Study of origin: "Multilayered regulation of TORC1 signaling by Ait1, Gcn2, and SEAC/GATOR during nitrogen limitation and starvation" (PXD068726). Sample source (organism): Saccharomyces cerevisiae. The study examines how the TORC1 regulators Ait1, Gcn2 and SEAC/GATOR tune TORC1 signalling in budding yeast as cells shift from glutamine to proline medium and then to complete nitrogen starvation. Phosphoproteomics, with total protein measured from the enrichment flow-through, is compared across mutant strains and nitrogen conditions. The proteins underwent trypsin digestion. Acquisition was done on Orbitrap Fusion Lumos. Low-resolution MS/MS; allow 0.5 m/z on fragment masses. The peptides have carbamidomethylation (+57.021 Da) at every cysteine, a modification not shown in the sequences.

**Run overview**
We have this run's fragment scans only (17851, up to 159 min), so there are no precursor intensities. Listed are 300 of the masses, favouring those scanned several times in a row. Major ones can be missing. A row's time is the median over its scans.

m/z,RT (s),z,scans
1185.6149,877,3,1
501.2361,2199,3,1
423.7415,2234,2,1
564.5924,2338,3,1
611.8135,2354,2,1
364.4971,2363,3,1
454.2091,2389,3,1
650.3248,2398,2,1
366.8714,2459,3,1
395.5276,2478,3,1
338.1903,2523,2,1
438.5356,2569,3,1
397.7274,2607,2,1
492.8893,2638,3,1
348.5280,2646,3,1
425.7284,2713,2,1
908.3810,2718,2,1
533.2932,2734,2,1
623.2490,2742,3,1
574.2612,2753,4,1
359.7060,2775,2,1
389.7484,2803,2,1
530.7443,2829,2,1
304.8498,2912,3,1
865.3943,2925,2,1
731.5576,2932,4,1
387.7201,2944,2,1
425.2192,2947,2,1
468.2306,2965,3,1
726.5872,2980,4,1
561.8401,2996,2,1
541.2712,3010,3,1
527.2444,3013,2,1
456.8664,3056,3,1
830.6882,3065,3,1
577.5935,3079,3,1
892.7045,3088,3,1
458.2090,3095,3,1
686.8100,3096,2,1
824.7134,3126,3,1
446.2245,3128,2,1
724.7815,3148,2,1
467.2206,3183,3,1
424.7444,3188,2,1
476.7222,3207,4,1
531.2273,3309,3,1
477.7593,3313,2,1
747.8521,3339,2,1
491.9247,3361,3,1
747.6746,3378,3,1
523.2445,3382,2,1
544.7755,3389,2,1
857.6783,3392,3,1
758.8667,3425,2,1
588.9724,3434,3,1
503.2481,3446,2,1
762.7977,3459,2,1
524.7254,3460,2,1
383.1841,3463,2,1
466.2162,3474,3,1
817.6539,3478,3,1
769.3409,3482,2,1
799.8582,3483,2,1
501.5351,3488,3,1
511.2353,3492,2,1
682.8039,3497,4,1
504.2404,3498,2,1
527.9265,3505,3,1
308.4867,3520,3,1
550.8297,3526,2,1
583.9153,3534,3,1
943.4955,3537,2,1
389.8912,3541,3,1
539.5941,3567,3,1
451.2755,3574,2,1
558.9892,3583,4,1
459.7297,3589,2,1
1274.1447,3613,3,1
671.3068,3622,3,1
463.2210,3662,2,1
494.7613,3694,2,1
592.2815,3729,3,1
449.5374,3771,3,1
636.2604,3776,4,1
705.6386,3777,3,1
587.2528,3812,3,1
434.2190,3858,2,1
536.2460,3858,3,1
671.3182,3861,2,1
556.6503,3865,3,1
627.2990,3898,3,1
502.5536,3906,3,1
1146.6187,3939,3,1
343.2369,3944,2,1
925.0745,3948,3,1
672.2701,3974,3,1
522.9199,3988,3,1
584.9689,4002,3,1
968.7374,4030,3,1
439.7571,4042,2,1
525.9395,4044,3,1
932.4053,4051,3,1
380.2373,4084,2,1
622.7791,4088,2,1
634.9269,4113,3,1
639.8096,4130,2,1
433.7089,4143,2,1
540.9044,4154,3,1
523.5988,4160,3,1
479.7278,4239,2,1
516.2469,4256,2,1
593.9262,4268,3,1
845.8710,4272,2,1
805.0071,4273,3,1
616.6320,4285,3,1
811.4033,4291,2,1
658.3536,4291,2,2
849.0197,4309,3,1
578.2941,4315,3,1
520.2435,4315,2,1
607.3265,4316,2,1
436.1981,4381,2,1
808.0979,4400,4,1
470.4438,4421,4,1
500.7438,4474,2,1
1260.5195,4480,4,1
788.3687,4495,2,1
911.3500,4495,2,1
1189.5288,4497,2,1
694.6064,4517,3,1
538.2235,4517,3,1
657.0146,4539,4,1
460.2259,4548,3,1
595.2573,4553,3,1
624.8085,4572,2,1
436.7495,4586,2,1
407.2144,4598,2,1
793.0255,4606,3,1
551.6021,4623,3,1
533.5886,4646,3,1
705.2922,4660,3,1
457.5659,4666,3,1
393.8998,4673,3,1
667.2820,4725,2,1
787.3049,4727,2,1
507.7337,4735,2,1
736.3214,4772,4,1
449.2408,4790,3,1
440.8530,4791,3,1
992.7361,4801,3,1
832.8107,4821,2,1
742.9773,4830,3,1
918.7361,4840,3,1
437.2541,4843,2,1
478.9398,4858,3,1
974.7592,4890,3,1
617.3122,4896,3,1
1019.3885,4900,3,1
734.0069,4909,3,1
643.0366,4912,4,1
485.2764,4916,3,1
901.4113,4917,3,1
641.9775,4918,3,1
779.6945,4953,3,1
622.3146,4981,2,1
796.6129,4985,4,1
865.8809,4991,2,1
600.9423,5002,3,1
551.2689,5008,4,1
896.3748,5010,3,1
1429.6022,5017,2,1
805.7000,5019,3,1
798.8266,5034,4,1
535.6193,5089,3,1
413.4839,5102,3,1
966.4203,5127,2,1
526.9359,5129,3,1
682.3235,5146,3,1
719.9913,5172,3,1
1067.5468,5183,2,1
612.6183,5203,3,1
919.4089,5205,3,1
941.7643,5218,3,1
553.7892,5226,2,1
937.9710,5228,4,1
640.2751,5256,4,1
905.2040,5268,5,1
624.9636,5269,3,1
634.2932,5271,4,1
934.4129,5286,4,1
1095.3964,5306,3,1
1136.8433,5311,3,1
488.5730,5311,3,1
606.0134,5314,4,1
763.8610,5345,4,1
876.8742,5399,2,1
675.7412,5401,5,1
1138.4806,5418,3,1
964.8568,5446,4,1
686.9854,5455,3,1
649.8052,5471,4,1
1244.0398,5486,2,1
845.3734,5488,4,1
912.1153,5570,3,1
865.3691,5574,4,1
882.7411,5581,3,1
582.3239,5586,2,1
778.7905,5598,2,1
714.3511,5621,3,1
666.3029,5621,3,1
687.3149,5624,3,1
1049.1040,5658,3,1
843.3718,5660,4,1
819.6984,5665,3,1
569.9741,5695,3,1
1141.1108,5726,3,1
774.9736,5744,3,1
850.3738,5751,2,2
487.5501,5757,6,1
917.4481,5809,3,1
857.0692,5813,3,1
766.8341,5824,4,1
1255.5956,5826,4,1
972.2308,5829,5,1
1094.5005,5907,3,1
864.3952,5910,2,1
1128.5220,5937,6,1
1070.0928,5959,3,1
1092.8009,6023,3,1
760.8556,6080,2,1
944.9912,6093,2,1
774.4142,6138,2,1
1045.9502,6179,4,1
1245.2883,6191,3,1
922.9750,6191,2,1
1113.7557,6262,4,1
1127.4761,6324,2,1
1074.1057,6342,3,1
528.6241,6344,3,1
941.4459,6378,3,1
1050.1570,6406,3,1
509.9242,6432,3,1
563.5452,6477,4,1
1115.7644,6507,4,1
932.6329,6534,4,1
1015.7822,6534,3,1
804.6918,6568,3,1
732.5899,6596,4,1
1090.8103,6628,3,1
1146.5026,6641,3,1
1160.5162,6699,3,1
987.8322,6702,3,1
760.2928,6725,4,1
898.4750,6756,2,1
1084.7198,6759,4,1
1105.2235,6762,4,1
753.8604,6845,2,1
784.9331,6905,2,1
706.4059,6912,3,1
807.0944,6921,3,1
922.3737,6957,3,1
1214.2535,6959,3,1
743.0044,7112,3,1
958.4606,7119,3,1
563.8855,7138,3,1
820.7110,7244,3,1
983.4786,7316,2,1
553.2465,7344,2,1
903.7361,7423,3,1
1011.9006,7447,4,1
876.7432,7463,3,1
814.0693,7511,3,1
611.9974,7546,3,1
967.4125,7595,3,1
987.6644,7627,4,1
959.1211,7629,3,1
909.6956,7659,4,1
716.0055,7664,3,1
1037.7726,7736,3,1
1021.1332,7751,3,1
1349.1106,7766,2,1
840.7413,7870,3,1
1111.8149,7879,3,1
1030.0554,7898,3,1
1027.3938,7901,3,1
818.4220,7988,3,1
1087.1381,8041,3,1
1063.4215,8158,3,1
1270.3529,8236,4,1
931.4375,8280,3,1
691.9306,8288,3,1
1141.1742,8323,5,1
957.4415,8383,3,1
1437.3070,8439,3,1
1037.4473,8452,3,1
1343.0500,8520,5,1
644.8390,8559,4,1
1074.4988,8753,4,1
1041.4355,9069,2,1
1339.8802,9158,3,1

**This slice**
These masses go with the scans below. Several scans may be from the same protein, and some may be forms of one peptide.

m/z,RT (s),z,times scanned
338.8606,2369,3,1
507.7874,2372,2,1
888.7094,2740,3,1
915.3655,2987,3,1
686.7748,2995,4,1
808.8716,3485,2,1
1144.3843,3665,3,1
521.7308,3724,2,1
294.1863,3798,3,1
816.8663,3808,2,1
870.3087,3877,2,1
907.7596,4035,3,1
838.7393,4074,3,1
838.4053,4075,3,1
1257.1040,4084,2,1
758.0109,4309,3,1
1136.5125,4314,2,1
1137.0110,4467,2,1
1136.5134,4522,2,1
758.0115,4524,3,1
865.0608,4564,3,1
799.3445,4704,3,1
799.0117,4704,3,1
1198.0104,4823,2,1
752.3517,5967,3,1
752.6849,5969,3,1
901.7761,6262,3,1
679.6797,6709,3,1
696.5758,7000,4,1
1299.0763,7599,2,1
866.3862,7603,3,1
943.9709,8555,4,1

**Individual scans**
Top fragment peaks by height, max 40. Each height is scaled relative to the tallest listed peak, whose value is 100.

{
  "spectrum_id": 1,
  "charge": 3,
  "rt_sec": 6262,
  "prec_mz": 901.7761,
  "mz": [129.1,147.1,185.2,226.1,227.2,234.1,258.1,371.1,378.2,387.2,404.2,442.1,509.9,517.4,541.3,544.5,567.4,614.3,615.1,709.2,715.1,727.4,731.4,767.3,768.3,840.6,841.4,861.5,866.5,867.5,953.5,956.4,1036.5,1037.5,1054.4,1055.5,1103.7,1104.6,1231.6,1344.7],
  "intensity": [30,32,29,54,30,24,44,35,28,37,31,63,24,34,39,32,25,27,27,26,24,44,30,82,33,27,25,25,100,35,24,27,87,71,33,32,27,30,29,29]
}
Call: VSLSSPKS[+79.9663]PQENDTVVDILGDAHSK (less likely) / VSLSS[+79.9663]PKSPQENDTVVDILGDAHSK (less likely) / VS[+79.9663]LSSPKSPQENDTVVDILGDAHSK (less likely) / VSLS[+79.9663]SPKSPQENDTVVDILGDAHSK (less likely)
The site of the modification is ambiguous.
Protein: ADP-ribosylation factor-binding protein GGA1 (GGA1, Q06336)
Peak labels for the first candidate: {"b8": 866.5, "b19-H2O++ or y10-H2O": 1036.5, "y4": 442.1, "y7": 727.4, "b4": 387.2, "y3": 371.1, "b8 isotope": 867.5, "y10": 1054.4, "y1": 147.1, "y1-H2O": 129.1, "y6": 614.3, "y8": 840.6, "y7-H2O": 709.2, "y2": 234.1}

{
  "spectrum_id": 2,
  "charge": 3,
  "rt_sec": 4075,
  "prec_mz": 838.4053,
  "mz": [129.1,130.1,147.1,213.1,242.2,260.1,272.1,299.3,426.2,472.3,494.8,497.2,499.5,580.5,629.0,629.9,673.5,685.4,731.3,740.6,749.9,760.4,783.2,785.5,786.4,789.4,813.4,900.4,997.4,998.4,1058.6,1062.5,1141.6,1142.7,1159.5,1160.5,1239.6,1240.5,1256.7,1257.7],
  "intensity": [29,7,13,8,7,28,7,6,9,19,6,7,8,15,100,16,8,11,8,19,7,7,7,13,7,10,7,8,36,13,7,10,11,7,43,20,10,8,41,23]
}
Call: IKS[+79.9663]STSVQSSATPPSNTSSNPDIK (less likely) / IKSS[+79.9663]TSVQSSATPPSNTSSNPDIK (less likely) / IKSSTS[+79.9663]VQSSATPPSNTSSNPDIK (less likely) / IKSST[+79.9663]SVQSSATPPSNTSSNPDIK (less likely)
The site of the modification is ambiguous.
Protein: Transcriptional regulatory protein GAT1 (GAT1, P43574)
Peak labels for the first candidate: {"y12++ or b13-H3PO4++": 629.0, "y11": 1159.5, "y12": 1256.7, "y1-H2O": 129.1, "y2": 260.1, "y12 isotope": 1257.7, "y11 isotope": 1160.5, "y4": 472.3, "b12-H3PO4++ or y11++": 580.5, "y1": 147.1, "b7-H3PO4": 685.4, "y11-H2O": 1141.6, "b12-H2O or y12-NH3": 1239.6, "y10": 1062.5, "y6": 673.5, "b9-H3PO4": 900.4, "b11-H3PO4": 1058.6, "b8-H3PO4": 813.4, "y11-H2O isotope": 1142.7, "y7": 760.4, "b5++": 299.3}

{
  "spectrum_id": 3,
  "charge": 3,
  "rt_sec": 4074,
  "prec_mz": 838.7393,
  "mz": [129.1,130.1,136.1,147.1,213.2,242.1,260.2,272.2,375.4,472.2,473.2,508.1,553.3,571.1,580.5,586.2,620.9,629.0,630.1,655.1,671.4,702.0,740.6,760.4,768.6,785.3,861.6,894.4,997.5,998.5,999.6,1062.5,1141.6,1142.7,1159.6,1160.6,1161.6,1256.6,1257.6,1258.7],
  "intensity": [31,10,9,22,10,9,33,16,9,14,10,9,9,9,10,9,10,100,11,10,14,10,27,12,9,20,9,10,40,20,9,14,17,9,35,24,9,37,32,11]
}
Call: IKSSTS[+79.9663]VQSSATPPSNTSSNPDIK selected as M+1 (less likely) / IKS[+79.9663]STSVQSSATPPSNTSSNPDIK selected as M+1 (less likely) / IKSS[+79.9663]TSVQSSATPPSNTSSNPDIK selected as M+1 (less likely) / IKSST[+79.9663]SVQSSATPPSNTSSNPDIK selected as M+1 (less likely)
The site of the modification is ambiguous.
Protein: Transcriptional regulatory protein GAT1 (GAT1, P43574)
Peak labels for the first candidate: {"y12++ or b13-H3PO4++": 629.0, "y12": 1256.6, "y11": 1159.6, "y2": 260.2, "y1-H2O": 129.1, "y11 isotope": 1160.6, "y1": 147.1, "y11-H2O": 1141.6, "y4": 472.2, "y10": 1062.5, "y7": 760.4, "b8-NH3": 894.4, "b12-H3PO4++ or y11++": 580.5, "b2": 242.1, "y8": 861.6, "y5 or b6-H3PO4": 586.2, "y3": 375.4, "y11-H2O isotope": 1142.7}

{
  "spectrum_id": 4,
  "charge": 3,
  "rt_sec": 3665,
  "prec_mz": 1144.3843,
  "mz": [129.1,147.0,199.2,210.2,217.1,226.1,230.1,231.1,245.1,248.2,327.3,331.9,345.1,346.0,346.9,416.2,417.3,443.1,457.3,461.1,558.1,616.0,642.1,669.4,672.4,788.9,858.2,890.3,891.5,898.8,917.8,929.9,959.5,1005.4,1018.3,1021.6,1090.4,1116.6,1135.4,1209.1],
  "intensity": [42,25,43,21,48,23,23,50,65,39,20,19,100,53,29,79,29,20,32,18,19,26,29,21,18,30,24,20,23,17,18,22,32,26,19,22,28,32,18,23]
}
Call: DEGDNKDEDDDEDDDDDDDDEDDDDEAPTK (highly likely)
Protein: Transcription elongation factor SPT5 (SPT5, P27692)
Peak labels: {"y3": 345.1, "y4": 416.2, "b2": 245.1, "y2-NH3": 231.1, "a2": 217.1, "y1-H2O": 129.1, "y2": 248.2, "y4 isotope": 417.3, "b6-NH3 or y6-H2O": 642.1, "y9": 1005.4, "y1": 147.0, "y2-H2O": 230.1, "y3-H2O": 327.3, "y8": 890.3, "b9": 1018.3}

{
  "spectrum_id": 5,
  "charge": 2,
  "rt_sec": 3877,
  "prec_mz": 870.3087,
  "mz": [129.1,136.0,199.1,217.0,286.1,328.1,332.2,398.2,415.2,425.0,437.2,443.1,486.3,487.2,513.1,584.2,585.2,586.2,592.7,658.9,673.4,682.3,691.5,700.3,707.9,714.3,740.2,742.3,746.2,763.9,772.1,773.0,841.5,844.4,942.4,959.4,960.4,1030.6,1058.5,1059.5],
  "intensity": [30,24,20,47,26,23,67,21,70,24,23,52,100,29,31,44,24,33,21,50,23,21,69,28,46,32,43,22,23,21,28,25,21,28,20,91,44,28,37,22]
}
Call: KAQEEEEDVAT[+79.9663]DS[+79.9663]E (almost certain)
Protein: Protein YRO2 (YRO2, P38079)
Peak labels: {"b8": 959.4, "y3-H3PO4": 332.2, "y2-H3PO4": 217.0, "y5-H3PO4": 584.2, "b8 isotope": 960.4, "b9": 1058.5, "b5": 586.2, "y4-H3PO4": 513.1, "b7": 844.4, "b3": 328.1, "b9 isotope": 1059.5, "y5": 682.3, "b8-NH3": 942.4}

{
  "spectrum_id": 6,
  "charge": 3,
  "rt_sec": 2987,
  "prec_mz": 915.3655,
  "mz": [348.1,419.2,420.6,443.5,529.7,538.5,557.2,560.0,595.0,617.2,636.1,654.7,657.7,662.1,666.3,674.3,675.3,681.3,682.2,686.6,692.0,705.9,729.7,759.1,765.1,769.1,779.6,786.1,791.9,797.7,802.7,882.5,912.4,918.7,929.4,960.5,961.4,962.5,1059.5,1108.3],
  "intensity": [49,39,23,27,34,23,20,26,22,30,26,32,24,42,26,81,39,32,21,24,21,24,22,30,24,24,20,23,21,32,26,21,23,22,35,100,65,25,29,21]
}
Call: RKS[+79.9663]DDDDDGNDNEEVGNDGPTANSK (highly likely)
Protein: Pre-tRNA-processing protein PTA1 (PTA1, Q01329)
Peak labels: {"y10": 960.5, "y7": 674.3, "y10 isotope": 961.4, "y3": 348.1, "y4": 419.2, "y7 isotope": 675.3, "b8-H3PO4 or b17-H3PO4++": 929.4, "y6": 617.2, "y11": 1059.5, "b7": 912.4, "b13-H3PO4++": 729.7, "y12++": 595.0}

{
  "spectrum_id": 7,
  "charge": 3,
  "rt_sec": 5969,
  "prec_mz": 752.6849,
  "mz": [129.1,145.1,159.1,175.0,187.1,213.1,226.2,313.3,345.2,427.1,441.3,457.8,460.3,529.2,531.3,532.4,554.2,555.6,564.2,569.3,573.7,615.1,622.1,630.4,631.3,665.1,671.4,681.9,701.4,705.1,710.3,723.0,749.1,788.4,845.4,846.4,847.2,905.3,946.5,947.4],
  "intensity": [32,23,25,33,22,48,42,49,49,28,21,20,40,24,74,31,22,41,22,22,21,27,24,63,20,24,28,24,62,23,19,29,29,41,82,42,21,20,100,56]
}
Call: ETT[+79.9663]PQSSNSPSITGSAVADVAR selected as M+1 (about even) / ET[+79.9663]TPQSSNSPSITGSAVADVAR selected as M+1 (less likely) / ETTPQSSNS[+79.9663]PSITGSAVADVAR selected as M+1 (less likely) / ETTPQS[+79.9663]SNSPSITGSAVADVAR selected as M+1 (less likely)
The site of the modification is ambiguous.
Protein: Auxilin-like clathrin uncoating factor SWA2 (SWA2, Q06677)
Peak labels for the first candidate: {"y10": 946.5, "y9": 845.4, "y5": 531.3, "y6": 630.4, "y7": 701.4, "y10 isotope": 947.4, "y3": 345.2, "b2-H2O": 213.1, "y9 isotope": 846.4, "y8": 788.4, "y4": 460.3, "y1": 175.0, "y5 isotope": 532.4, "y15++": 723.0, "y12++": 573.7, "y6 isotope": 631.3, "b9-H3PO4++": 457.8}

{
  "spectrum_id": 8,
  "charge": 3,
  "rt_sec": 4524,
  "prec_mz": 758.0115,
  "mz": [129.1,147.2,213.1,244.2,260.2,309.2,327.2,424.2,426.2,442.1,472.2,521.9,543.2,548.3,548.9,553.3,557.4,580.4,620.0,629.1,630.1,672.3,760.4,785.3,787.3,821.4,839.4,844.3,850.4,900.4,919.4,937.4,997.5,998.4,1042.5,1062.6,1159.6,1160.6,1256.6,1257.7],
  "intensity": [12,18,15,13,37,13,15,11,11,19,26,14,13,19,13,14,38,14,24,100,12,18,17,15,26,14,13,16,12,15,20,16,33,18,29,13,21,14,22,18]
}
Call: SSTS[+79.9663]VQSSATPPSNTSSNPDIK (about even) / SSTSVQS[+79.9663]SATPPSNTSSNPDIK (less likely) / SSTSVQSS[+79.9663]ATPPSNTSSNPDIK (less likely) / S[+79.9663]STSVQSSATPPSNTSSNPDIK (less likely)
The site of the modification is ambiguous.
Protein: Transcriptional regulatory protein GAT1 (GAT1, P43574), if the peptide is right
Peak labels for the first candidate: {"y12++": 629.1, "b11++": 557.4, "y2": 260.2, "y4": 472.2, "y12-H2O++": 620.0, "y12": 1256.6, "y11": 1159.6, "b11-H2O++": 548.3, "y1": 147.2, "y12 isotope": 1257.7, "y7": 760.4, "b8": 844.3, "b19-H3PO4++": 900.4, "y11++": 580.4, "y11 isotope": 1160.6, "y10": 1062.6, "y1-H2O": 129.1}

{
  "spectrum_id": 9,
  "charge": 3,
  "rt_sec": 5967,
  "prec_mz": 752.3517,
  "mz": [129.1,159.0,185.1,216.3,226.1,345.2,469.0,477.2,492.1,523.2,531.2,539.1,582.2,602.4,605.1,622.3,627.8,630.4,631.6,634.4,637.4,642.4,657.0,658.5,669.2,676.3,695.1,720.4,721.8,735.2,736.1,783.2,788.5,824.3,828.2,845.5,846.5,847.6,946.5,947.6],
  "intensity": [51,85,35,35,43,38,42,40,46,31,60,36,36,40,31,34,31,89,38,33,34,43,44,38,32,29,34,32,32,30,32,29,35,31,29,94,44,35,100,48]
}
Call: ETTPQSSNS[+79.9663]PSITGSAVADVAR (about even) / ETT[+79.9663]PQSSNSPSITGSAVADVAR (less likely) / ETTPQS[+79.9663]SNSPSITGSAVADVAR (less likely) / ETTPQSS[+79.9663]NSPSITGSAVADVAR (less likely)
The site of the modification is ambiguous.
Protein: Auxilin-like clathrin uncoating factor SWA2 (SWA2, Q06677), if the peptide is right
Peak labels for the first candidate: {"y10": 946.5, "y9 or b8": 845.5, "y6": 630.4, "y5": 531.2, "y10 isotope": 947.6, "b13-H3PO4++ or y14-H3PO4++": 657.0, "y3": 345.2, "y8": 788.5, "y13++": 622.3, "b8-NH3": 828.2}

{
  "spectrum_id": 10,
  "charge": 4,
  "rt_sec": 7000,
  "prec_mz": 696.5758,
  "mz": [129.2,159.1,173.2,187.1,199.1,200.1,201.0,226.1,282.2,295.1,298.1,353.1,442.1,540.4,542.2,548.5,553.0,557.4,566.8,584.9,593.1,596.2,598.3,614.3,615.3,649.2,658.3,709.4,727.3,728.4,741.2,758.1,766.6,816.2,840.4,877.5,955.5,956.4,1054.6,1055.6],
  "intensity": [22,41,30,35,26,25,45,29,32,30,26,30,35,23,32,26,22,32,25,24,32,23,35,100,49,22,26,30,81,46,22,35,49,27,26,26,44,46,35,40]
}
Call: VSLSS[+79.9663]PKS[+79.9663]PQENDTVVDILGDAHSK (about even) / VSLSSPKS[+79.9663]PQENDT[+79.9663]VVDILGDAHSK (less likely) / VSLSS[+79.9663]PKSPQENDT[+79.9663]VVDILGDAHSK (less likely) / VSLS[+79.9663]SPKS[+79.9663]PQENDTVVDILGDAHSK (less likely)
The site of the modification is ambiguous.
Protein: ADP-ribosylation factor-binding protein GGA1 (GGA1, Q06336), if the peptide is right
Peak labels for the first candidate: {"y6": 614.3, "y7": 727.3, "y6 isotope": 615.3, "y7 isotope": 728.4, "y9": 955.5, "a2": 159.1, "b2": 187.1, "y4": 442.1, "y10": 1054.6, "b3-H2O": 282.2, "y5": 557.4, "y7-H2O": 709.4, "b14++ or b15-H3PO4++": 816.2, "y8": 840.4, "y6-H2O": 596.2, "y1-H2O": 129.2}

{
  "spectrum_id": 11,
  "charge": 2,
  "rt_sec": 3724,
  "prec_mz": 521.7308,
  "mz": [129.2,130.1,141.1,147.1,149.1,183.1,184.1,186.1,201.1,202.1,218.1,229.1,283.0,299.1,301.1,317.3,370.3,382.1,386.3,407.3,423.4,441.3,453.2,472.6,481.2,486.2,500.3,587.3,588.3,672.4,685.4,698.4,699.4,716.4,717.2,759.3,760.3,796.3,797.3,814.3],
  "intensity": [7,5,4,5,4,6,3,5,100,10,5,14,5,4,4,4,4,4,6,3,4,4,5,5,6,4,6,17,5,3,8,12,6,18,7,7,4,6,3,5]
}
Call: DLESNS[+79.9663]VAK (highly likely) / DLES[+79.9663]NSVAK (less likely)
The site of the modification is ambiguous.
Protein: Sulfate permease 2 (SUL2, Q12325)
Peak labels for the first candidate: {"a2": 201.1, "y7-H3PO4": 716.4, "y6-H3PO4": 587.3, "b2": 229.1, "y6": 685.4, "y7-H3PO4 isotope": 717.2, "y1-H2O": 129.2, "y5-H3PO4": 500.3, "y7-H2O": 796.3, "y4-H3PO4": 386.3, "y2": 218.1, "y6-H3PO4 isotope": 588.3, "y1": 147.1, "y7": 814.3, "y3": 317.3}

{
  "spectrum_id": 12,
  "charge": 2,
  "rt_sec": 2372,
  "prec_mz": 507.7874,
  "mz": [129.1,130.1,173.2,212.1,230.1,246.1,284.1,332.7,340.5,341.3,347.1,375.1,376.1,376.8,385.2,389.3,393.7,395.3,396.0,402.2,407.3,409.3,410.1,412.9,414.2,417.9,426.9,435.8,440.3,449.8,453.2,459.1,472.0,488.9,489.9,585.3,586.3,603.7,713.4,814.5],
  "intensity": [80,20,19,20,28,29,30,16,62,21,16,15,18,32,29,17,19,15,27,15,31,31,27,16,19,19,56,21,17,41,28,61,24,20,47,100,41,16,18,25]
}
Call: AETKPLEAR (almost certain)
Protein: Saccharopine dehydrogenase [NAD(+), L-lysine-forming] (LYS1, P38998)
Peak labels: {"y5": 585.3, "y5 isotope": 586.3, "b3-H2O": 284.1, "y2": 246.1, "y7": 814.5, "a2": 173.2, "y6": 713.4, "y3": 375.1}

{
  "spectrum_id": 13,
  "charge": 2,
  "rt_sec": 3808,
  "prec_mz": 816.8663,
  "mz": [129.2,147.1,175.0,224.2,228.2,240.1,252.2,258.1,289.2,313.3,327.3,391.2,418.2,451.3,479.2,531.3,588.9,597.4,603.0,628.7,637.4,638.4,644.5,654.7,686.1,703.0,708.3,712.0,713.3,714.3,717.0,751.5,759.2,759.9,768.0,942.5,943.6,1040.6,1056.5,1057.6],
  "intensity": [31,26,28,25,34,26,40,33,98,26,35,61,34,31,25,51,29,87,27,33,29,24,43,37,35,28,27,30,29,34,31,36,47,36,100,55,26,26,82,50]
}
Call: INNHNNDS[+79.9663]ILENR (almost certain)
Protein: 2-deoxy-glucose resistant protein 2 (DGR2, P32330)
Peak labels: {"p-H3PO4++": 768.0, "y2": 289.2, "y10-H3PO4++": 597.4, "y9-H3PO4": 1056.5, "y8-H3PO4": 942.5, "y4": 531.3, "y9-H3PO4 isotope": 1057.6, "y5": 644.5, "y3": 418.2, "b2": 228.2, "a4": 451.3, "y10-H2O++": 637.4, "y6-H3PO4": 713.3, "y1": 175.0, "y8-H3PO4 isotope": 943.6, "y8": 1040.6, "b4": 479.2}

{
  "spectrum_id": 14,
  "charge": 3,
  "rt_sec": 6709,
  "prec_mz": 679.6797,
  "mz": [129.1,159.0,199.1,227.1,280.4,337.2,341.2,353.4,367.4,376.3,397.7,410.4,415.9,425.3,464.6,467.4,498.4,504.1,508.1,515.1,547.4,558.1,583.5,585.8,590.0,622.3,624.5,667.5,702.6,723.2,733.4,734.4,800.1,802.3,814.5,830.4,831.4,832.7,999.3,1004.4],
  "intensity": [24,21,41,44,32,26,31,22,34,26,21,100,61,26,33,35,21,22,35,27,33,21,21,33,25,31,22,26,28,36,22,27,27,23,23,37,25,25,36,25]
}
Call: SPNDSLHSISAPPLIPS[+79.9663]PK (highly likely)
Protein: Auxilin-like clathrin uncoating factor SWA2 (SWA2, Q06677)
Peak labels: {"y8-H3PO4": 830.4, "y9": 999.3, "b9-H2O++": 467.4, "y4": 508.1, "y8++": 464.6, "y6": 734.4, "b7++": 376.3, "y1-H2O": 129.1, "y7-H3PO4": 733.4}

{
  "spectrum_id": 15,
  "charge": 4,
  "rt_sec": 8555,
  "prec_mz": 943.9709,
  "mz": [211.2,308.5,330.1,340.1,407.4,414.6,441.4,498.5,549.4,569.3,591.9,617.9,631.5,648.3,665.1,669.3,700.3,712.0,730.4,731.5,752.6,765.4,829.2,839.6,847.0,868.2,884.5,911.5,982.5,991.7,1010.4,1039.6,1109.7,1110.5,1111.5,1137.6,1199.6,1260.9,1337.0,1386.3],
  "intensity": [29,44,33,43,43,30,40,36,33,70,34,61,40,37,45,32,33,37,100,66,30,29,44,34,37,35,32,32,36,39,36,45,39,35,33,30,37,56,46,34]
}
Call: SPNDSLHSISAPPLIPS[+79.9663]PKVDFSAPPLVPTNSTT[+79.9663]K selected as M+1 (less likely) / SPNDSLHSISAPPLIPS[+79.9663]PKVDFSAPPLVPTNST[+79.9663]TK selected as M+1 (less likely) / SPNDSLHSISAPPLIPS[+79.9663]PKVDFSAPPLVPTNS[+79.9663]TTK selected as M+1 (less likely) / SPNDSLHSISAPPLIPS[+79.9663]PKVDFSAPPLVPT[+79.9663]NSTTK selected as M+1 (less likely)
The site of the modification is ambiguous.
Protein: Auxilin-like clathrin uncoating factor SWA2 (SWA2, Q06677), if the peptide is right
Peak labels for the first candidate: {"y7-H3PO4": 730.4, "y11++": 617.9, "y10-H3PO4": 1039.6, "b11": 1109.7, "b24+++": 847.0, "b19++ or b20-H3PO4++": 1010.4, "y10": 1137.6, "y7++": 414.6, "b15++": 765.4}

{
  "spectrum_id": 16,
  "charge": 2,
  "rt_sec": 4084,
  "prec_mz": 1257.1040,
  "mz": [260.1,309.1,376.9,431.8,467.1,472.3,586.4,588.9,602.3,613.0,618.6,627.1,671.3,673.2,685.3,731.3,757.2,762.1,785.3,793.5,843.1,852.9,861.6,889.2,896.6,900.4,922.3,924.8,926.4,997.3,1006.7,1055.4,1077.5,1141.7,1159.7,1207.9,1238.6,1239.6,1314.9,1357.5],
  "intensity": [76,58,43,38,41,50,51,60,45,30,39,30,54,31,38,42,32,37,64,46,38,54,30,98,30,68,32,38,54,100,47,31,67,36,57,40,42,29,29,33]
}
Call: IKSSTSVQSSATPPSNTS[+79.9663]SNPDIK (less likely) / IKSSTSVQSSATPPS[+79.9663]NTSSNPDIK (less likely) / IKS[+79.9663]STSVQSSATPPSNTSSNPDIK (less likely) / IKSS[+79.9663]TSVQSSATPPSNTSSNPDIK (less likely)
The site of the modification is ambiguous.
Protein: Transcriptional regulatory protein GAT1 (GAT1, P43574), if the peptide is right
Peak labels for the first candidate: {"y2": 260.1, "b9-H2O": 900.4, "y5": 586.4, "y4": 472.3, "y12-H3PO4": 1238.6, "p-H3PO4++": 1207.9, "y11-H3PO4": 1141.7, "y9": 1055.4, "y6": 673.2}

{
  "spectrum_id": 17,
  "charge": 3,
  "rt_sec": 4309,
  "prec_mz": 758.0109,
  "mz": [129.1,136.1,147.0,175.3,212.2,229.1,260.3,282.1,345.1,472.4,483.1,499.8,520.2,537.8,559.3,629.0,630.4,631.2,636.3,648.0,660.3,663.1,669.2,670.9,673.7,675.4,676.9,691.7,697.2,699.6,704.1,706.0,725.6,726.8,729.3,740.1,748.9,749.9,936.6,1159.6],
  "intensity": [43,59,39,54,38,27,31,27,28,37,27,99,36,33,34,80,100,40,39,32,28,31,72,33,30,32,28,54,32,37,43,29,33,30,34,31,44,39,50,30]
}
Call: SSTSVQSSAT[+79.9663]PPSNTSSNPDIK (about even) / SSTSVQSS[+79.9663]ATPPSNTSSNPDIK (less likely) / SSTSVQSSATPPSNTS[+79.9663]SNPDIK (less likely) / SSTSVQS[+79.9663]SATPPSNTSSNPDIK (less likely)
The site of the modification is ambiguous.
Protein: Transcriptional regulatory protein GAT1 (GAT1, P43574), if the peptide is right
Peak labels for the first candidate: {"y12++": 629.0, "b2": 175.3, "y1 or a2": 147.0, "y4": 472.4, "p-H3PO4+++": 725.6, "y2": 260.3, "y11": 1159.6, "y14-H3PO4++": 706.0, "b4-H2O": 345.1, "b7-NH3": 660.3}

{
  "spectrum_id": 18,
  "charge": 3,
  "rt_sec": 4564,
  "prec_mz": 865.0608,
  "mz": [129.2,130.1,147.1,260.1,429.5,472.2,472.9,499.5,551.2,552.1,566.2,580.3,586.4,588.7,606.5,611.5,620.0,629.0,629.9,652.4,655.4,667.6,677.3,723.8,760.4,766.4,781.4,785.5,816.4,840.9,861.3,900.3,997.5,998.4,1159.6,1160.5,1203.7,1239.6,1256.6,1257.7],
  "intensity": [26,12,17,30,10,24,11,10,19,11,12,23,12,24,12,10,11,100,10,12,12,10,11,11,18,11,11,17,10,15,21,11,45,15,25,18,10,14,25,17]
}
Call: IKSSTS[+79.9663]VQSS[+79.9663]ATPPSNTSSNPDIK (less likely) / IKS[+79.9663]STSVQSS[+79.9663]ATPPSNTSSNPDIK (less likely) / IKSS[+79.9663]TSVQSS[+79.9663]ATPPSNTSSNPDIK (less likely) / IKSSTS[+79.9663]VQSSAT[+79.9663]PPSNTSSNPDIK (less likely)
The site of the modification is ambiguous.
Protein: Transcriptional regulatory protein GAT1 (GAT1, P43574), if the peptide is right
Peak labels for the first candidate: {"y12++": 629.0, "y2": 260.1, "y11": 1159.6, "y12": 1256.6, "y4": 472.2, "y11++": 580.3, "y8": 861.3, "y7": 760.4, "y11 isotope": 1160.5, "y1": 147.1, "y12 isotope": 1257.7, "b12-H3PO4 or y12-NH3": 1239.6, "y5 or b6-H3PO4": 586.4, "y6-H2O": 655.4, "b9-H3PO4": 900.3, "b14++": 766.4}

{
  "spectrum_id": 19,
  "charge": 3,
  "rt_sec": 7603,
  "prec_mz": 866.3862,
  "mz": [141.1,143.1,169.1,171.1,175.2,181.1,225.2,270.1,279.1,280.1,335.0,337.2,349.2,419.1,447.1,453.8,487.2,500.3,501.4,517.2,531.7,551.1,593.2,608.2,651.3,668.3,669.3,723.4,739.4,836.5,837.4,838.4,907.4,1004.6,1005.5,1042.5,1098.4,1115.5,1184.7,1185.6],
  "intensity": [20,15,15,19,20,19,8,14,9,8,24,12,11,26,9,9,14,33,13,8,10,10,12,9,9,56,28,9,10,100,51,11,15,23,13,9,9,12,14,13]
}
Call: AVVEGFDETS[+79.9663]AEPT[+79.9663]PAPAPAPVER (about even) / AVVEGFDET[+79.9663]SAEPT[+79.9663]PAPAPAPVER (less likely)
The site of the modification is ambiguous.
Protein: ATP-dependent helicase FUN30 (FUN30, P31380)
Peak labels for the first candidate: {"y8": 836.5, "y6": 668.3, "y8 isotope": 837.4, "y4": 500.3, "y6 isotope": 669.3, "y6++": 335.0, "y10": 1004.6, "y1": 175.2, "b2": 171.1, "y9": 907.4, "a2": 143.1, "y12-H3PO4": 1184.7, "b3": 270.1, "y10 isotope": 1005.5, "y11": 1185.6, "y4 isotope": 501.4, "y21-H3PO4++ or b10": 1115.5, "y7": 739.4, "y6-NH3": 651.3}

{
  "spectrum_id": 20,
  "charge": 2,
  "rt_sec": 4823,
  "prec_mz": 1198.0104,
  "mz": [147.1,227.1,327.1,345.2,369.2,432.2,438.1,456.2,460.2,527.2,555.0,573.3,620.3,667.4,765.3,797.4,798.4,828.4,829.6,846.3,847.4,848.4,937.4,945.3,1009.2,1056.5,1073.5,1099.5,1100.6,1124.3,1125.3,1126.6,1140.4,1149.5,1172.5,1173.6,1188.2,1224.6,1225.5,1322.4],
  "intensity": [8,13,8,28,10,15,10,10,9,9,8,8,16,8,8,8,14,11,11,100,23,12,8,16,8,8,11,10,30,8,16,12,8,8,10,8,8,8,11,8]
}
Call: SGSHS[+79.9663]NDEDDVVQVPETSSPTK (more likely than not) / SGS[+79.9663]HSNDEDDVVQVPETSSPTK (less likely) / S[+79.9663]GSHSNDEDDVVQVPETSSPTK (less likely)
The site of the modification is ambiguous.
Protein: ATP-dependent helicase FUN30 (FUN30, P31380)
Peak labels for the first candidate: {"y8": 846.3, "y3": 345.2, "y8 isotope": 847.4, "y9": 945.3, "b11-H3PO4": 1125.3, "y6": 620.3, "y4": 432.2, "y8-H2O": 828.4, "y10": 1073.5, "b4": 369.2, "b5-H3PO4": 438.1, "y11": 1172.5, "y3-H2O": 327.1, "y10-NH3": 1056.5, "y11 isotope": 1173.6, "b7-H3PO4": 667.4, "b9": 1009.2, "b12": 1322.4, "b12-H3PO4": 1224.6, "y1": 147.1, "b10": 1124.3, "b7": 765.3}

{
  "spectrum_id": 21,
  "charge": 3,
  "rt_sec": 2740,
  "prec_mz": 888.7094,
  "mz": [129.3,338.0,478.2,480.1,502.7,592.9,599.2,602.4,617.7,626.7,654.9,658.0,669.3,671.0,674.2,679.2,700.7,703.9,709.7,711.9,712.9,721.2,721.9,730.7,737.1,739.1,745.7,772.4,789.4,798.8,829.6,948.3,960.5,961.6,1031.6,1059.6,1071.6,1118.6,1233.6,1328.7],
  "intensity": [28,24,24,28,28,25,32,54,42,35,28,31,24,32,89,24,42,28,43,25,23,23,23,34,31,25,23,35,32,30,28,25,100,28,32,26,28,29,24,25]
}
Call: RKSDDDDDGNDNEEVGNDGPTANSK (highly likely)
Protein: Pre-tRNA-processing protein PTA1 (PTA1, Q01329)
Peak labels: {"y10": 960.5, "b12++ or y7": 674.2, "b5": 602.4, "y6 or b11++": 617.7, "y8": 789.4, "b10": 1118.6, "a1 or y1-H2O": 129.3, "y10 isotope": 961.6, "b9++": 502.7, "y11": 1059.6, "b13++": 739.1, "y7++": 338.0, "b11": 1233.6}

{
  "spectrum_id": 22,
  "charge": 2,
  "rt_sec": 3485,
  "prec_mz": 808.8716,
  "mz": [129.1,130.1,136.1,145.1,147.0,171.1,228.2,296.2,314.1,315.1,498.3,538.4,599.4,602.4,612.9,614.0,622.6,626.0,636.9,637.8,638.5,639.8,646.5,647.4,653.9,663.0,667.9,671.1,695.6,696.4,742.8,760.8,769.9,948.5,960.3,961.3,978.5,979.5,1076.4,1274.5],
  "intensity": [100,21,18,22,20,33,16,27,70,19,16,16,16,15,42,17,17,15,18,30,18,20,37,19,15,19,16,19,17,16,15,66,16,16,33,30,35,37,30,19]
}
Call: KVPTDPSSS[+79.9663]QEYAK (less likely) / KVPTDPS[+79.9663]SSQEYAK (less likely) / KVPTDPSS[+79.9663]SQEYAK (less likely)
The site of the modification is ambiguous.
Protein: Serine/threonine-protein kinase MEC1 (MEC1, P38111)
Peak labels for the first candidate: {"y1-H2O": 129.1, "y12-H3PO4++": 646.5, "y8": 979.5, "y9-H3PO4": 978.5, "y9": 1076.4, "y1": 147.0, "y11-H2O": 1274.5, "Y immonium": 136.1, "b6 or y5": 638.5, "y12++": 695.6, "b2": 228.2}

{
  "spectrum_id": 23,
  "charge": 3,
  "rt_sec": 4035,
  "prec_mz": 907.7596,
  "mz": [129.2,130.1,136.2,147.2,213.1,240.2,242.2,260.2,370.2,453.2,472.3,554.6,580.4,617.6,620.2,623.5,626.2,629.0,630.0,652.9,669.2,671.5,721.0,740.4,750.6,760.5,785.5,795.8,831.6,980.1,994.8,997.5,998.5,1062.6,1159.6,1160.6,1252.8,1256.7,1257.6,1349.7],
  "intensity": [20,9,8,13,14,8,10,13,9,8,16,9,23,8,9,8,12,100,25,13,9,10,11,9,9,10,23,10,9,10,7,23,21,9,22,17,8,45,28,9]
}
Call: KIKSSTSVQS[+79.9663]S[+79.9663]ATPPSNTSSNPDIK (less likely) / KIKSSTSVQS[+79.9663]SAT[+79.9663]PPSNTSSNPDIK (less likely) / KIKSSTSVQSS[+79.9663]AT[+79.9663]PPSNTSSNPDIK (less likely) / KIKS[+79.9663]STSVQS[+79.9663]SATPPSNTSSNPDIK (less likely)
The site of the modification is ambiguous.
Protein: Transcriptional regulatory protein GAT1 (GAT1, P43574), if the peptide is right
Peak labels for the first candidate: {"y12++": 629.0, "y12": 1256.7, "y12 isotope": 1257.6, "y11++": 580.4, "y11": 1159.6, "y1-H2O": 129.2, "y11 isotope": 1160.6, "y4": 472.3, "y2": 260.2, "y1": 147.2, "y7": 760.5, "b2": 242.2, "b8": 831.6, "b3": 370.2, "y10": 1062.6, "a6": 617.6}

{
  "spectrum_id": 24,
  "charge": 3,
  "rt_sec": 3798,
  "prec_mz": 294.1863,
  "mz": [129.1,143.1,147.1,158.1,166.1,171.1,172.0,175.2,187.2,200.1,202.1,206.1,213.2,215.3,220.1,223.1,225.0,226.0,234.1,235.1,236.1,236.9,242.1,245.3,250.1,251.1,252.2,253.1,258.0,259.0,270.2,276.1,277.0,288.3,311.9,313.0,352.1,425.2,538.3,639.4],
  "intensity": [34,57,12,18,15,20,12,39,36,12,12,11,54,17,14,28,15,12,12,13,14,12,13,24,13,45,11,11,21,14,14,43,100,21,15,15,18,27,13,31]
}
Call: AAVTLHLR (highly likely) / KIVDHIR (less likely)
The evidence is split between these peptides.
Protein: Saccharopine dehydrogenase [NAD(+), L-lysine-forming] (LYS1, P38998)
Peak labels for the first candidate: {"b2": 143.1, "y3++": 213.2, "y1": 175.2, "y5": 639.4, "y3": 425.2, "y2": 288.3, "y1-NH3": 158.1, "b3": 242.1, "y4": 538.3}

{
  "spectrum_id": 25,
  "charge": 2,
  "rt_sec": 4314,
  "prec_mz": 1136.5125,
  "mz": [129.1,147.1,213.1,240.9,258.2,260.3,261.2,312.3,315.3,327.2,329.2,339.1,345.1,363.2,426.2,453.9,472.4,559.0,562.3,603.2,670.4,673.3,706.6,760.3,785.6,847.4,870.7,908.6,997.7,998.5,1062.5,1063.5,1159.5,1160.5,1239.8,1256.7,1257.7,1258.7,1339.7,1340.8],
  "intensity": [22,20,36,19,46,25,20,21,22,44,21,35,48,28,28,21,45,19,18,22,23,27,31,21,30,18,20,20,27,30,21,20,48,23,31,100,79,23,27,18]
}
Call: SSTSVQSSAT[+79.9663]PPSNTSSNPDIK (more likely than not) / SSTSVQS[+79.9663]SATPPSNTSSNPDIK (less likely) / SSTSVQSS[+79.9663]ATPPSNTSSNPDIK (less likely)
The site of the modification is ambiguous.
Protein: Transcriptional regulatory protein GAT1 (GAT1, P43574)
Peak labels for the first candidate: {"y12": 1256.7, "y12 isotope": 1257.7, "y11": 1159.5, "b4-H2O": 345.1, "b3-H2O": 258.2, "y4": 472.4, "b10-H2O": 998.5, "b4": 363.2, "y6": 673.3, "y13-H3PO4": 1339.7, "y2": 260.3, "y11 isotope": 1160.5, "y13-H3PO4++": 670.4, "y1-H2O": 129.1, "y10": 1062.5, "y7": 760.3, "y1 or a2": 147.1, "y13-H3PO4 isotope": 1340.8, "a6": 562.3}

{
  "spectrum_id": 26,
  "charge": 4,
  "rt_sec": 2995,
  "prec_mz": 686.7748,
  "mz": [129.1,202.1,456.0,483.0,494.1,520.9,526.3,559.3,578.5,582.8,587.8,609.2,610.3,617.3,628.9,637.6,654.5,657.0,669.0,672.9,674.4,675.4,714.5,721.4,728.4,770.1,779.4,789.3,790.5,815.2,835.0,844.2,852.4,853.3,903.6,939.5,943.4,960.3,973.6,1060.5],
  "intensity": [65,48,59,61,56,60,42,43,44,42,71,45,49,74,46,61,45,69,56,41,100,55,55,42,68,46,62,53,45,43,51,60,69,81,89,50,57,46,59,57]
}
Same neutral mass as scan 6, at another charge and at about the same time. Recurring here: scan 6's y6, y7 and y10.
Call: RKS[+79.9663]DDDDDGNDNEEVGNDGPTANSK (highly likely)
Protein: Pre-tRNA-processing protein PTA1 (PTA1, Q01329)
Peak labels: {"y7": 674.4, "y9": 903.6, "y6": 617.3, "a1 or y1-H2O": 129.1, "y7 isotope": 675.4, "b12++": 714.5, "y8": 789.3, "y10": 960.3}

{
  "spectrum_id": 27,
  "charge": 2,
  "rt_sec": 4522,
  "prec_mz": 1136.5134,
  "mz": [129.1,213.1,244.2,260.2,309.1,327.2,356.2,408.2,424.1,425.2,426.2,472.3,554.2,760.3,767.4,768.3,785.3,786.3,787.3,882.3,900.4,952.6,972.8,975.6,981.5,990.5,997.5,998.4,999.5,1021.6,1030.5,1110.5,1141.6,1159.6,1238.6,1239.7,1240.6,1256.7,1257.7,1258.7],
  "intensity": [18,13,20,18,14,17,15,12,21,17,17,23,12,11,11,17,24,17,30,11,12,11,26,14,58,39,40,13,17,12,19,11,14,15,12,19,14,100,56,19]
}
Call: S[+79.9663]STSVQSSATPPSNTSSNPDIK (less likely) / SSTS[+79.9663]VQSSATPPSNTSSNPDIK (less likely) / SSTSVQSSAT[+79.9663]PPSNTSSNPDIK (less likely) / SSTSVQS[+79.9663]SATPPSNTSSNPDIK (less likely)
The site of the modification is ambiguous.
Protein: Transcriptional regulatory protein GAT1 (GAT1, P43574), if the peptide is right
Peak labels for the first candidate: {"y12": 1256.7, "y12 isotope": 1257.7, "y4": 472.3, "y12-NH3": 1239.7, "y2": 260.2, "y1-H2O": 129.1, "b10-NH3": 999.5, "b3": 356.2, "y11": 1159.6, "y12-NH3 isotope": 1240.6, "y9": 975.6, "y11-H2O": 1141.6, "y12-H2O": 1238.6, "y7": 760.3}

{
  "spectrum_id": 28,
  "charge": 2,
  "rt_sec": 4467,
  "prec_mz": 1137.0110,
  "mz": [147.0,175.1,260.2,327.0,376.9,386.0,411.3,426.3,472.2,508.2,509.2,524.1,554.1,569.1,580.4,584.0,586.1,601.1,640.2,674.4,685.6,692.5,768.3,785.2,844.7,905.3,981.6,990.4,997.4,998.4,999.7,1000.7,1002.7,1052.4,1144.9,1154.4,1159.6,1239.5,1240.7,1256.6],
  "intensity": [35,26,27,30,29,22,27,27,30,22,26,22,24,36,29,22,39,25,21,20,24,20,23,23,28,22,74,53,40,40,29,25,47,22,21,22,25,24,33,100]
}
Call: SSTS[+79.9663]VQSSATPPSNTSSNPDIK selected as M+1 (less likely) / SST[+79.9663]SVQSSATPPSNTSSNPDIK selected as M+1 (less likely) / S[+79.9663]STSVQSSATPPSNTSSNPDIK selected as M+1 (less likely) / SSTSVQS[+79.9663]SATPPSNTSSNPDIK selected as M+1 (less likely)
The site of the modification is ambiguous.
Protein: Transcriptional regulatory protein GAT1 (GAT1, P43574), if the peptide is right
Peak labels for the first candidate: {"y12": 1256.6, "b10-H2O": 998.4, "y5": 586.1, "y1 or a2": 147.0, "y4": 472.2, "y11++": 580.4, "y2": 260.2, "b2": 175.1, "y11": 1159.6, "y12-NH3": 1239.5, "b5-H2O": 524.1}

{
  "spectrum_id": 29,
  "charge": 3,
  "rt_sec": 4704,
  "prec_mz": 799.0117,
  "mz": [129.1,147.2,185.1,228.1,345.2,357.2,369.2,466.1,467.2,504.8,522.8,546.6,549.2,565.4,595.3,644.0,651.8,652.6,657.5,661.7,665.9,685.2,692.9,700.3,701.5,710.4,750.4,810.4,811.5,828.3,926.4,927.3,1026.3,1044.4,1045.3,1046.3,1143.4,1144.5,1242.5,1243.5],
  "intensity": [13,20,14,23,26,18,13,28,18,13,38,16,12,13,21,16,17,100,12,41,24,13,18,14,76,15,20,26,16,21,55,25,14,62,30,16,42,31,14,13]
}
Call: SGSHSNDEDDVVQVPETSS[+79.9663]PTK (more likely than not) / SGSHSNDEDDVVQVPETS[+79.9663]SPTK (less likely) / SGSHSNDEDDVVQVPET[+79.9663]SSPTK (less likely)
The site of the modification is ambiguous.
Protein: ATP-dependent helicase FUN30 (FUN30, P31380)
Peak labels for the first candidate: {"b10": 1044.4, "y8": 926.4, "b11": 1143.4, "b10++": 522.8, "b11 isotope": 1144.5, "b10 isotope": 1045.3, "y3": 345.2, "y8 isotope": 927.3, "y8-H3PO4": 828.3, "y1": 147.2, "b12": 1242.5, "y6": 700.3, "b4++": 185.1, "b10-H2O or b19++": 1026.3, "b7": 685.2, "b4": 369.2, "y1-H2O": 129.1, "b12 isotope": 1243.5}

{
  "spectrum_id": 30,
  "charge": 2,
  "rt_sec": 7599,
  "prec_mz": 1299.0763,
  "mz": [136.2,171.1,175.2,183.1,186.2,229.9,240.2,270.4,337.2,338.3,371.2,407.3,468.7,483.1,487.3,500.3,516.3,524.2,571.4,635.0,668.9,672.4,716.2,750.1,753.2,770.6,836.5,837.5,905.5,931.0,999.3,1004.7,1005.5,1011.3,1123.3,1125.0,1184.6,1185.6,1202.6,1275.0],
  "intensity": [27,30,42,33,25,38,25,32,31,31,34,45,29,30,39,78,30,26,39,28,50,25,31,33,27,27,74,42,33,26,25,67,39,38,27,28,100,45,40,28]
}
Call: AVVEGFDET[+79.9663]S[+79.9663]AEPTPAPAPAPVER (about even) / AVVEGFDETS[+79.9663]AEPT[+79.9663]PAPAPAPVER (less likely) / AVVEGFDET[+79.9663]SAEPT[+79.9663]PAPAPAPVER (less likely)
The site of the modification is ambiguous.
Protein: ATP-dependent helicase FUN30 (FUN30, P31380)
Peak labels for the first candidate: {"y4": 500.3, "y8": 836.5, "y10": 1004.7, "y1": 175.2, "y8 isotope": 837.5, "y12": 1202.6, "y5": 571.4, "b3": 270.4, "b2": 171.1}

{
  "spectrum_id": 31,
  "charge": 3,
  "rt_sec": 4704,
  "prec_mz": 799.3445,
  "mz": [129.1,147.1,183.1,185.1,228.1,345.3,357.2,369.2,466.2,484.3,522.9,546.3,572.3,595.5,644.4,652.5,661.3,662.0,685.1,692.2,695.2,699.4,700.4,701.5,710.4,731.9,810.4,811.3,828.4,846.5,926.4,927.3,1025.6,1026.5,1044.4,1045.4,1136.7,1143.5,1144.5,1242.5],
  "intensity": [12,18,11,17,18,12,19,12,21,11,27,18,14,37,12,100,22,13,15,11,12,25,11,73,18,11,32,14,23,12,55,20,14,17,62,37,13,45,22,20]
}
Call: SGSHSNDEDDVVQVPETSS[+79.9663]PTK selected as M+1 (more likely than not) / SGSHSNDEDDVVQVPETS[+79.9663]SPTK selected as M+1 (less likely) / SGSHSNDEDDVVQVPET[+79.9663]SSPTK selected as M+1 (less likely)
The site of the modification is ambiguous.
Protein: ATP-dependent helicase FUN30 (FUN30, P31380)
Peak labels for the first candidate: {"b10": 1044.4, "y8": 926.4, "b11": 1143.5, "b10 isotope": 1045.4, "b10++": 522.9, "y8-H3PO4": 828.4, "b11 isotope": 1144.5, "b12": 1242.5, "y8 isotope": 927.3, "y1": 147.1, "b4++": 185.1, "y13-H3PO4++ or b7": 685.1, "y9": 1025.6, "b11++": 572.3, "y10-NH3": 1136.7, "y1-H2O": 129.1, "y3": 345.3, "b4": 369.2}

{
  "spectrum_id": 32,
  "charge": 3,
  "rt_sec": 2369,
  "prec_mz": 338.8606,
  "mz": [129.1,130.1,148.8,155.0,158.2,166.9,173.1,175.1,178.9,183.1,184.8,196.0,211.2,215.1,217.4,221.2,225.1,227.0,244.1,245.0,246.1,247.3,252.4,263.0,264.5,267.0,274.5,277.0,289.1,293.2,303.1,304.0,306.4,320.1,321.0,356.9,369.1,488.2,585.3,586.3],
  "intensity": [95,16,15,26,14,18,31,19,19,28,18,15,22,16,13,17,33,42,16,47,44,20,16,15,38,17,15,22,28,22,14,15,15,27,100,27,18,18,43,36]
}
Call: AETKPLEAR (almost certain)
Protein: Saccharopine dehydrogenase [NAD(+), L-lysine-forming] (LYS1, P38998)
Peak labels: {"b6++": 321.0, "y4++": 245.0, "y5": 585.3, "b5++": 264.5, "a2": 173.1, "y5++": 293.2, "y1": 175.1, "y4": 488.2}

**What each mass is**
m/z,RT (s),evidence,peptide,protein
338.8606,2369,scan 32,AETKPLEAR,LYS1
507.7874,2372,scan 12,AETKPLEAR,LYS1
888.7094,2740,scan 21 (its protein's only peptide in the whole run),RKSDDDDDGNDNEEVGNDGPTANSK,PTA1 (rests on one peptide)
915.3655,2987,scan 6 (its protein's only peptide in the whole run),RKS[+79.9663]DDDDDGNDNEEVGNDGPTANSK,PTA1 (rests on one peptide)
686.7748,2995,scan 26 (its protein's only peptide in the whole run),RKS[+79.9663]DDDDDGNDNEEVGNDGPTANSK,PTA1 (rests on one peptide)
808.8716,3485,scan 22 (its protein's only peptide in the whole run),KVPTDPSSS[+79.9663]QEYAK (site uncertain),MEC1 (rests on one peptide)
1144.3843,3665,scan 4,DEGDNKDEDDDEDDDDDDDDEDDDDEAPTK,SPT5
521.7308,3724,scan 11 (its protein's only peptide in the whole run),DLESNS[+79.9663]VAK (site uncertain),SUL2 (rests on one peptide)
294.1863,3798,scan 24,AAVTLHLR,LYS1
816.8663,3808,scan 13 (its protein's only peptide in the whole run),INNHNNDS[+79.9663]ILENR,DGR2 (rests on one peptide)
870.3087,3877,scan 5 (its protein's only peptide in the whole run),KAQEEEEDVAT[+79.9663]DS[+79.9663]E,YRO2 (rests on one peptide)
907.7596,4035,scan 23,KIKSSTSVQS[+79.9663]S[+79.9663]ATPPSNTSSNPDIK (only a guess),"GAT1, if the peptide is right"
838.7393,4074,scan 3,IKSSTS[+79.9663]VQSSATPPSNTSSNPDIK selected as M+1 (site uncertain),GAT1
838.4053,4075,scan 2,IKS[+79.9663]STSVQSSATPPSNTSSNPDIK (site uncertain),GAT1
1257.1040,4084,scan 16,IKSSTSVQSSATPPSNTS[+79.9663]SNPDIK (only a guess),"GAT1, if the peptide is right"
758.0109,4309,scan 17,SSTSVQSSAT[+79.9663]PPSNTSSNPDIK (only a guess),"GAT1, if the peptide is right"
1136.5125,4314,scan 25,SSTSVQSSAT[+79.9663]PPSNTSSNPDIK (site uncertain),GAT1
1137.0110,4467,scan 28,SSTS[+79.9663]VQSSATPPSNTSSNPDIK selected as M+1 (only a guess),"GAT1, if the peptide is right"
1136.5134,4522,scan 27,S[+79.9663]STSVQSSATPPSNTSSNPDIK (only a guess),"GAT1, if the peptide is right"
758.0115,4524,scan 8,SSTS[+79.9663]VQSSATPPSNTSSNPDIK (only a guess),"GAT1, if the peptide is right"
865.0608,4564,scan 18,IKSSTS[+79.9663]VQSS[+79.9663]ATPPSNTSSNPDIK (only a guess),"GAT1, if the peptide is right"
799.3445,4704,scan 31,SGSHSNDEDDVVQVPETSS[+79.9663]PTK selected as M+1 (site uncertain),FUN30
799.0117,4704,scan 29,SGSHSNDEDDVVQVPETSS[+79.9663]PTK (site uncertain),FUN30
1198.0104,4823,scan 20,SGSHS[+79.9663]NDEDDVVQVPETSSPTK (site uncertain),FUN30
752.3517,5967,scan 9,ETTPQSSNS[+79.9663]PSITGSAVADVAR (only a guess),"SWA2, if the peptide is right"
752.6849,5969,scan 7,ETT[+79.9663]PQSSNSPSITGSAVADVAR selected as M+1 (site uncertain),SWA2
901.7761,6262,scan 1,VSLSSPKS[+79.9663]PQENDTVVDILGDAHSK (site uncertain),GGA1
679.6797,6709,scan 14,SPNDSLHSISAPPLIPS[+79.9663]PK,SWA2
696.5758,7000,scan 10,VSLSS[+79.9663]PKS[+79.9663]PQENDTVVDILGDAHSK (only a guess),"GGA1, if the peptide is right"
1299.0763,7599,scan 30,AVVEGFDET[+79.9663]S[+79.9663]AEPTPAPAPAPVER (site uncertain),FUN30
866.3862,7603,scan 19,AVVEGFDETS[+79.9663]AEPT[+79.9663]PAPAPAPVER (site uncertain),FUN30
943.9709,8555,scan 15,SPNDSLHSISAPPLIPS[+79.9663]PKVDFSAPPLVPTNSTT[+79.9663]K selected as M+1 (only a guess),"SWA2, if the peptide is right"

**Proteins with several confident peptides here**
- Scans 2, 3 and 25: 2 peptides of Transcriptional regulatory protein GAT1 (GAT1, P43574). These scans cover residues 286-309 of its 510 residues. Scans 8, 16, 17, 18, 23, 27 and 28 may belong here too.
- Scans 7 and 14: 2 peptides of Auxilin-like clathrin uncoating factor SWA2 (SWA2, Q06677). These scans cover residues 23-44 and 48-66 of its 668 residues. Scans 9 and 15 may belong here too.
- Scans 12, 24 and 32: 2 peptides of Saccharopine dehydrogenase [NAD(+), L-lysine-forming] (LYS1, P38998). These scans cover residues 2-18 of its 373 residues.
- Scans 19, 20, 29, 30 and 31: 2 peptides of ATP-dependent helicase FUN30 (FUN30, P31380). These scans cover residues 2-23 and 442-465 of its 1131 residues.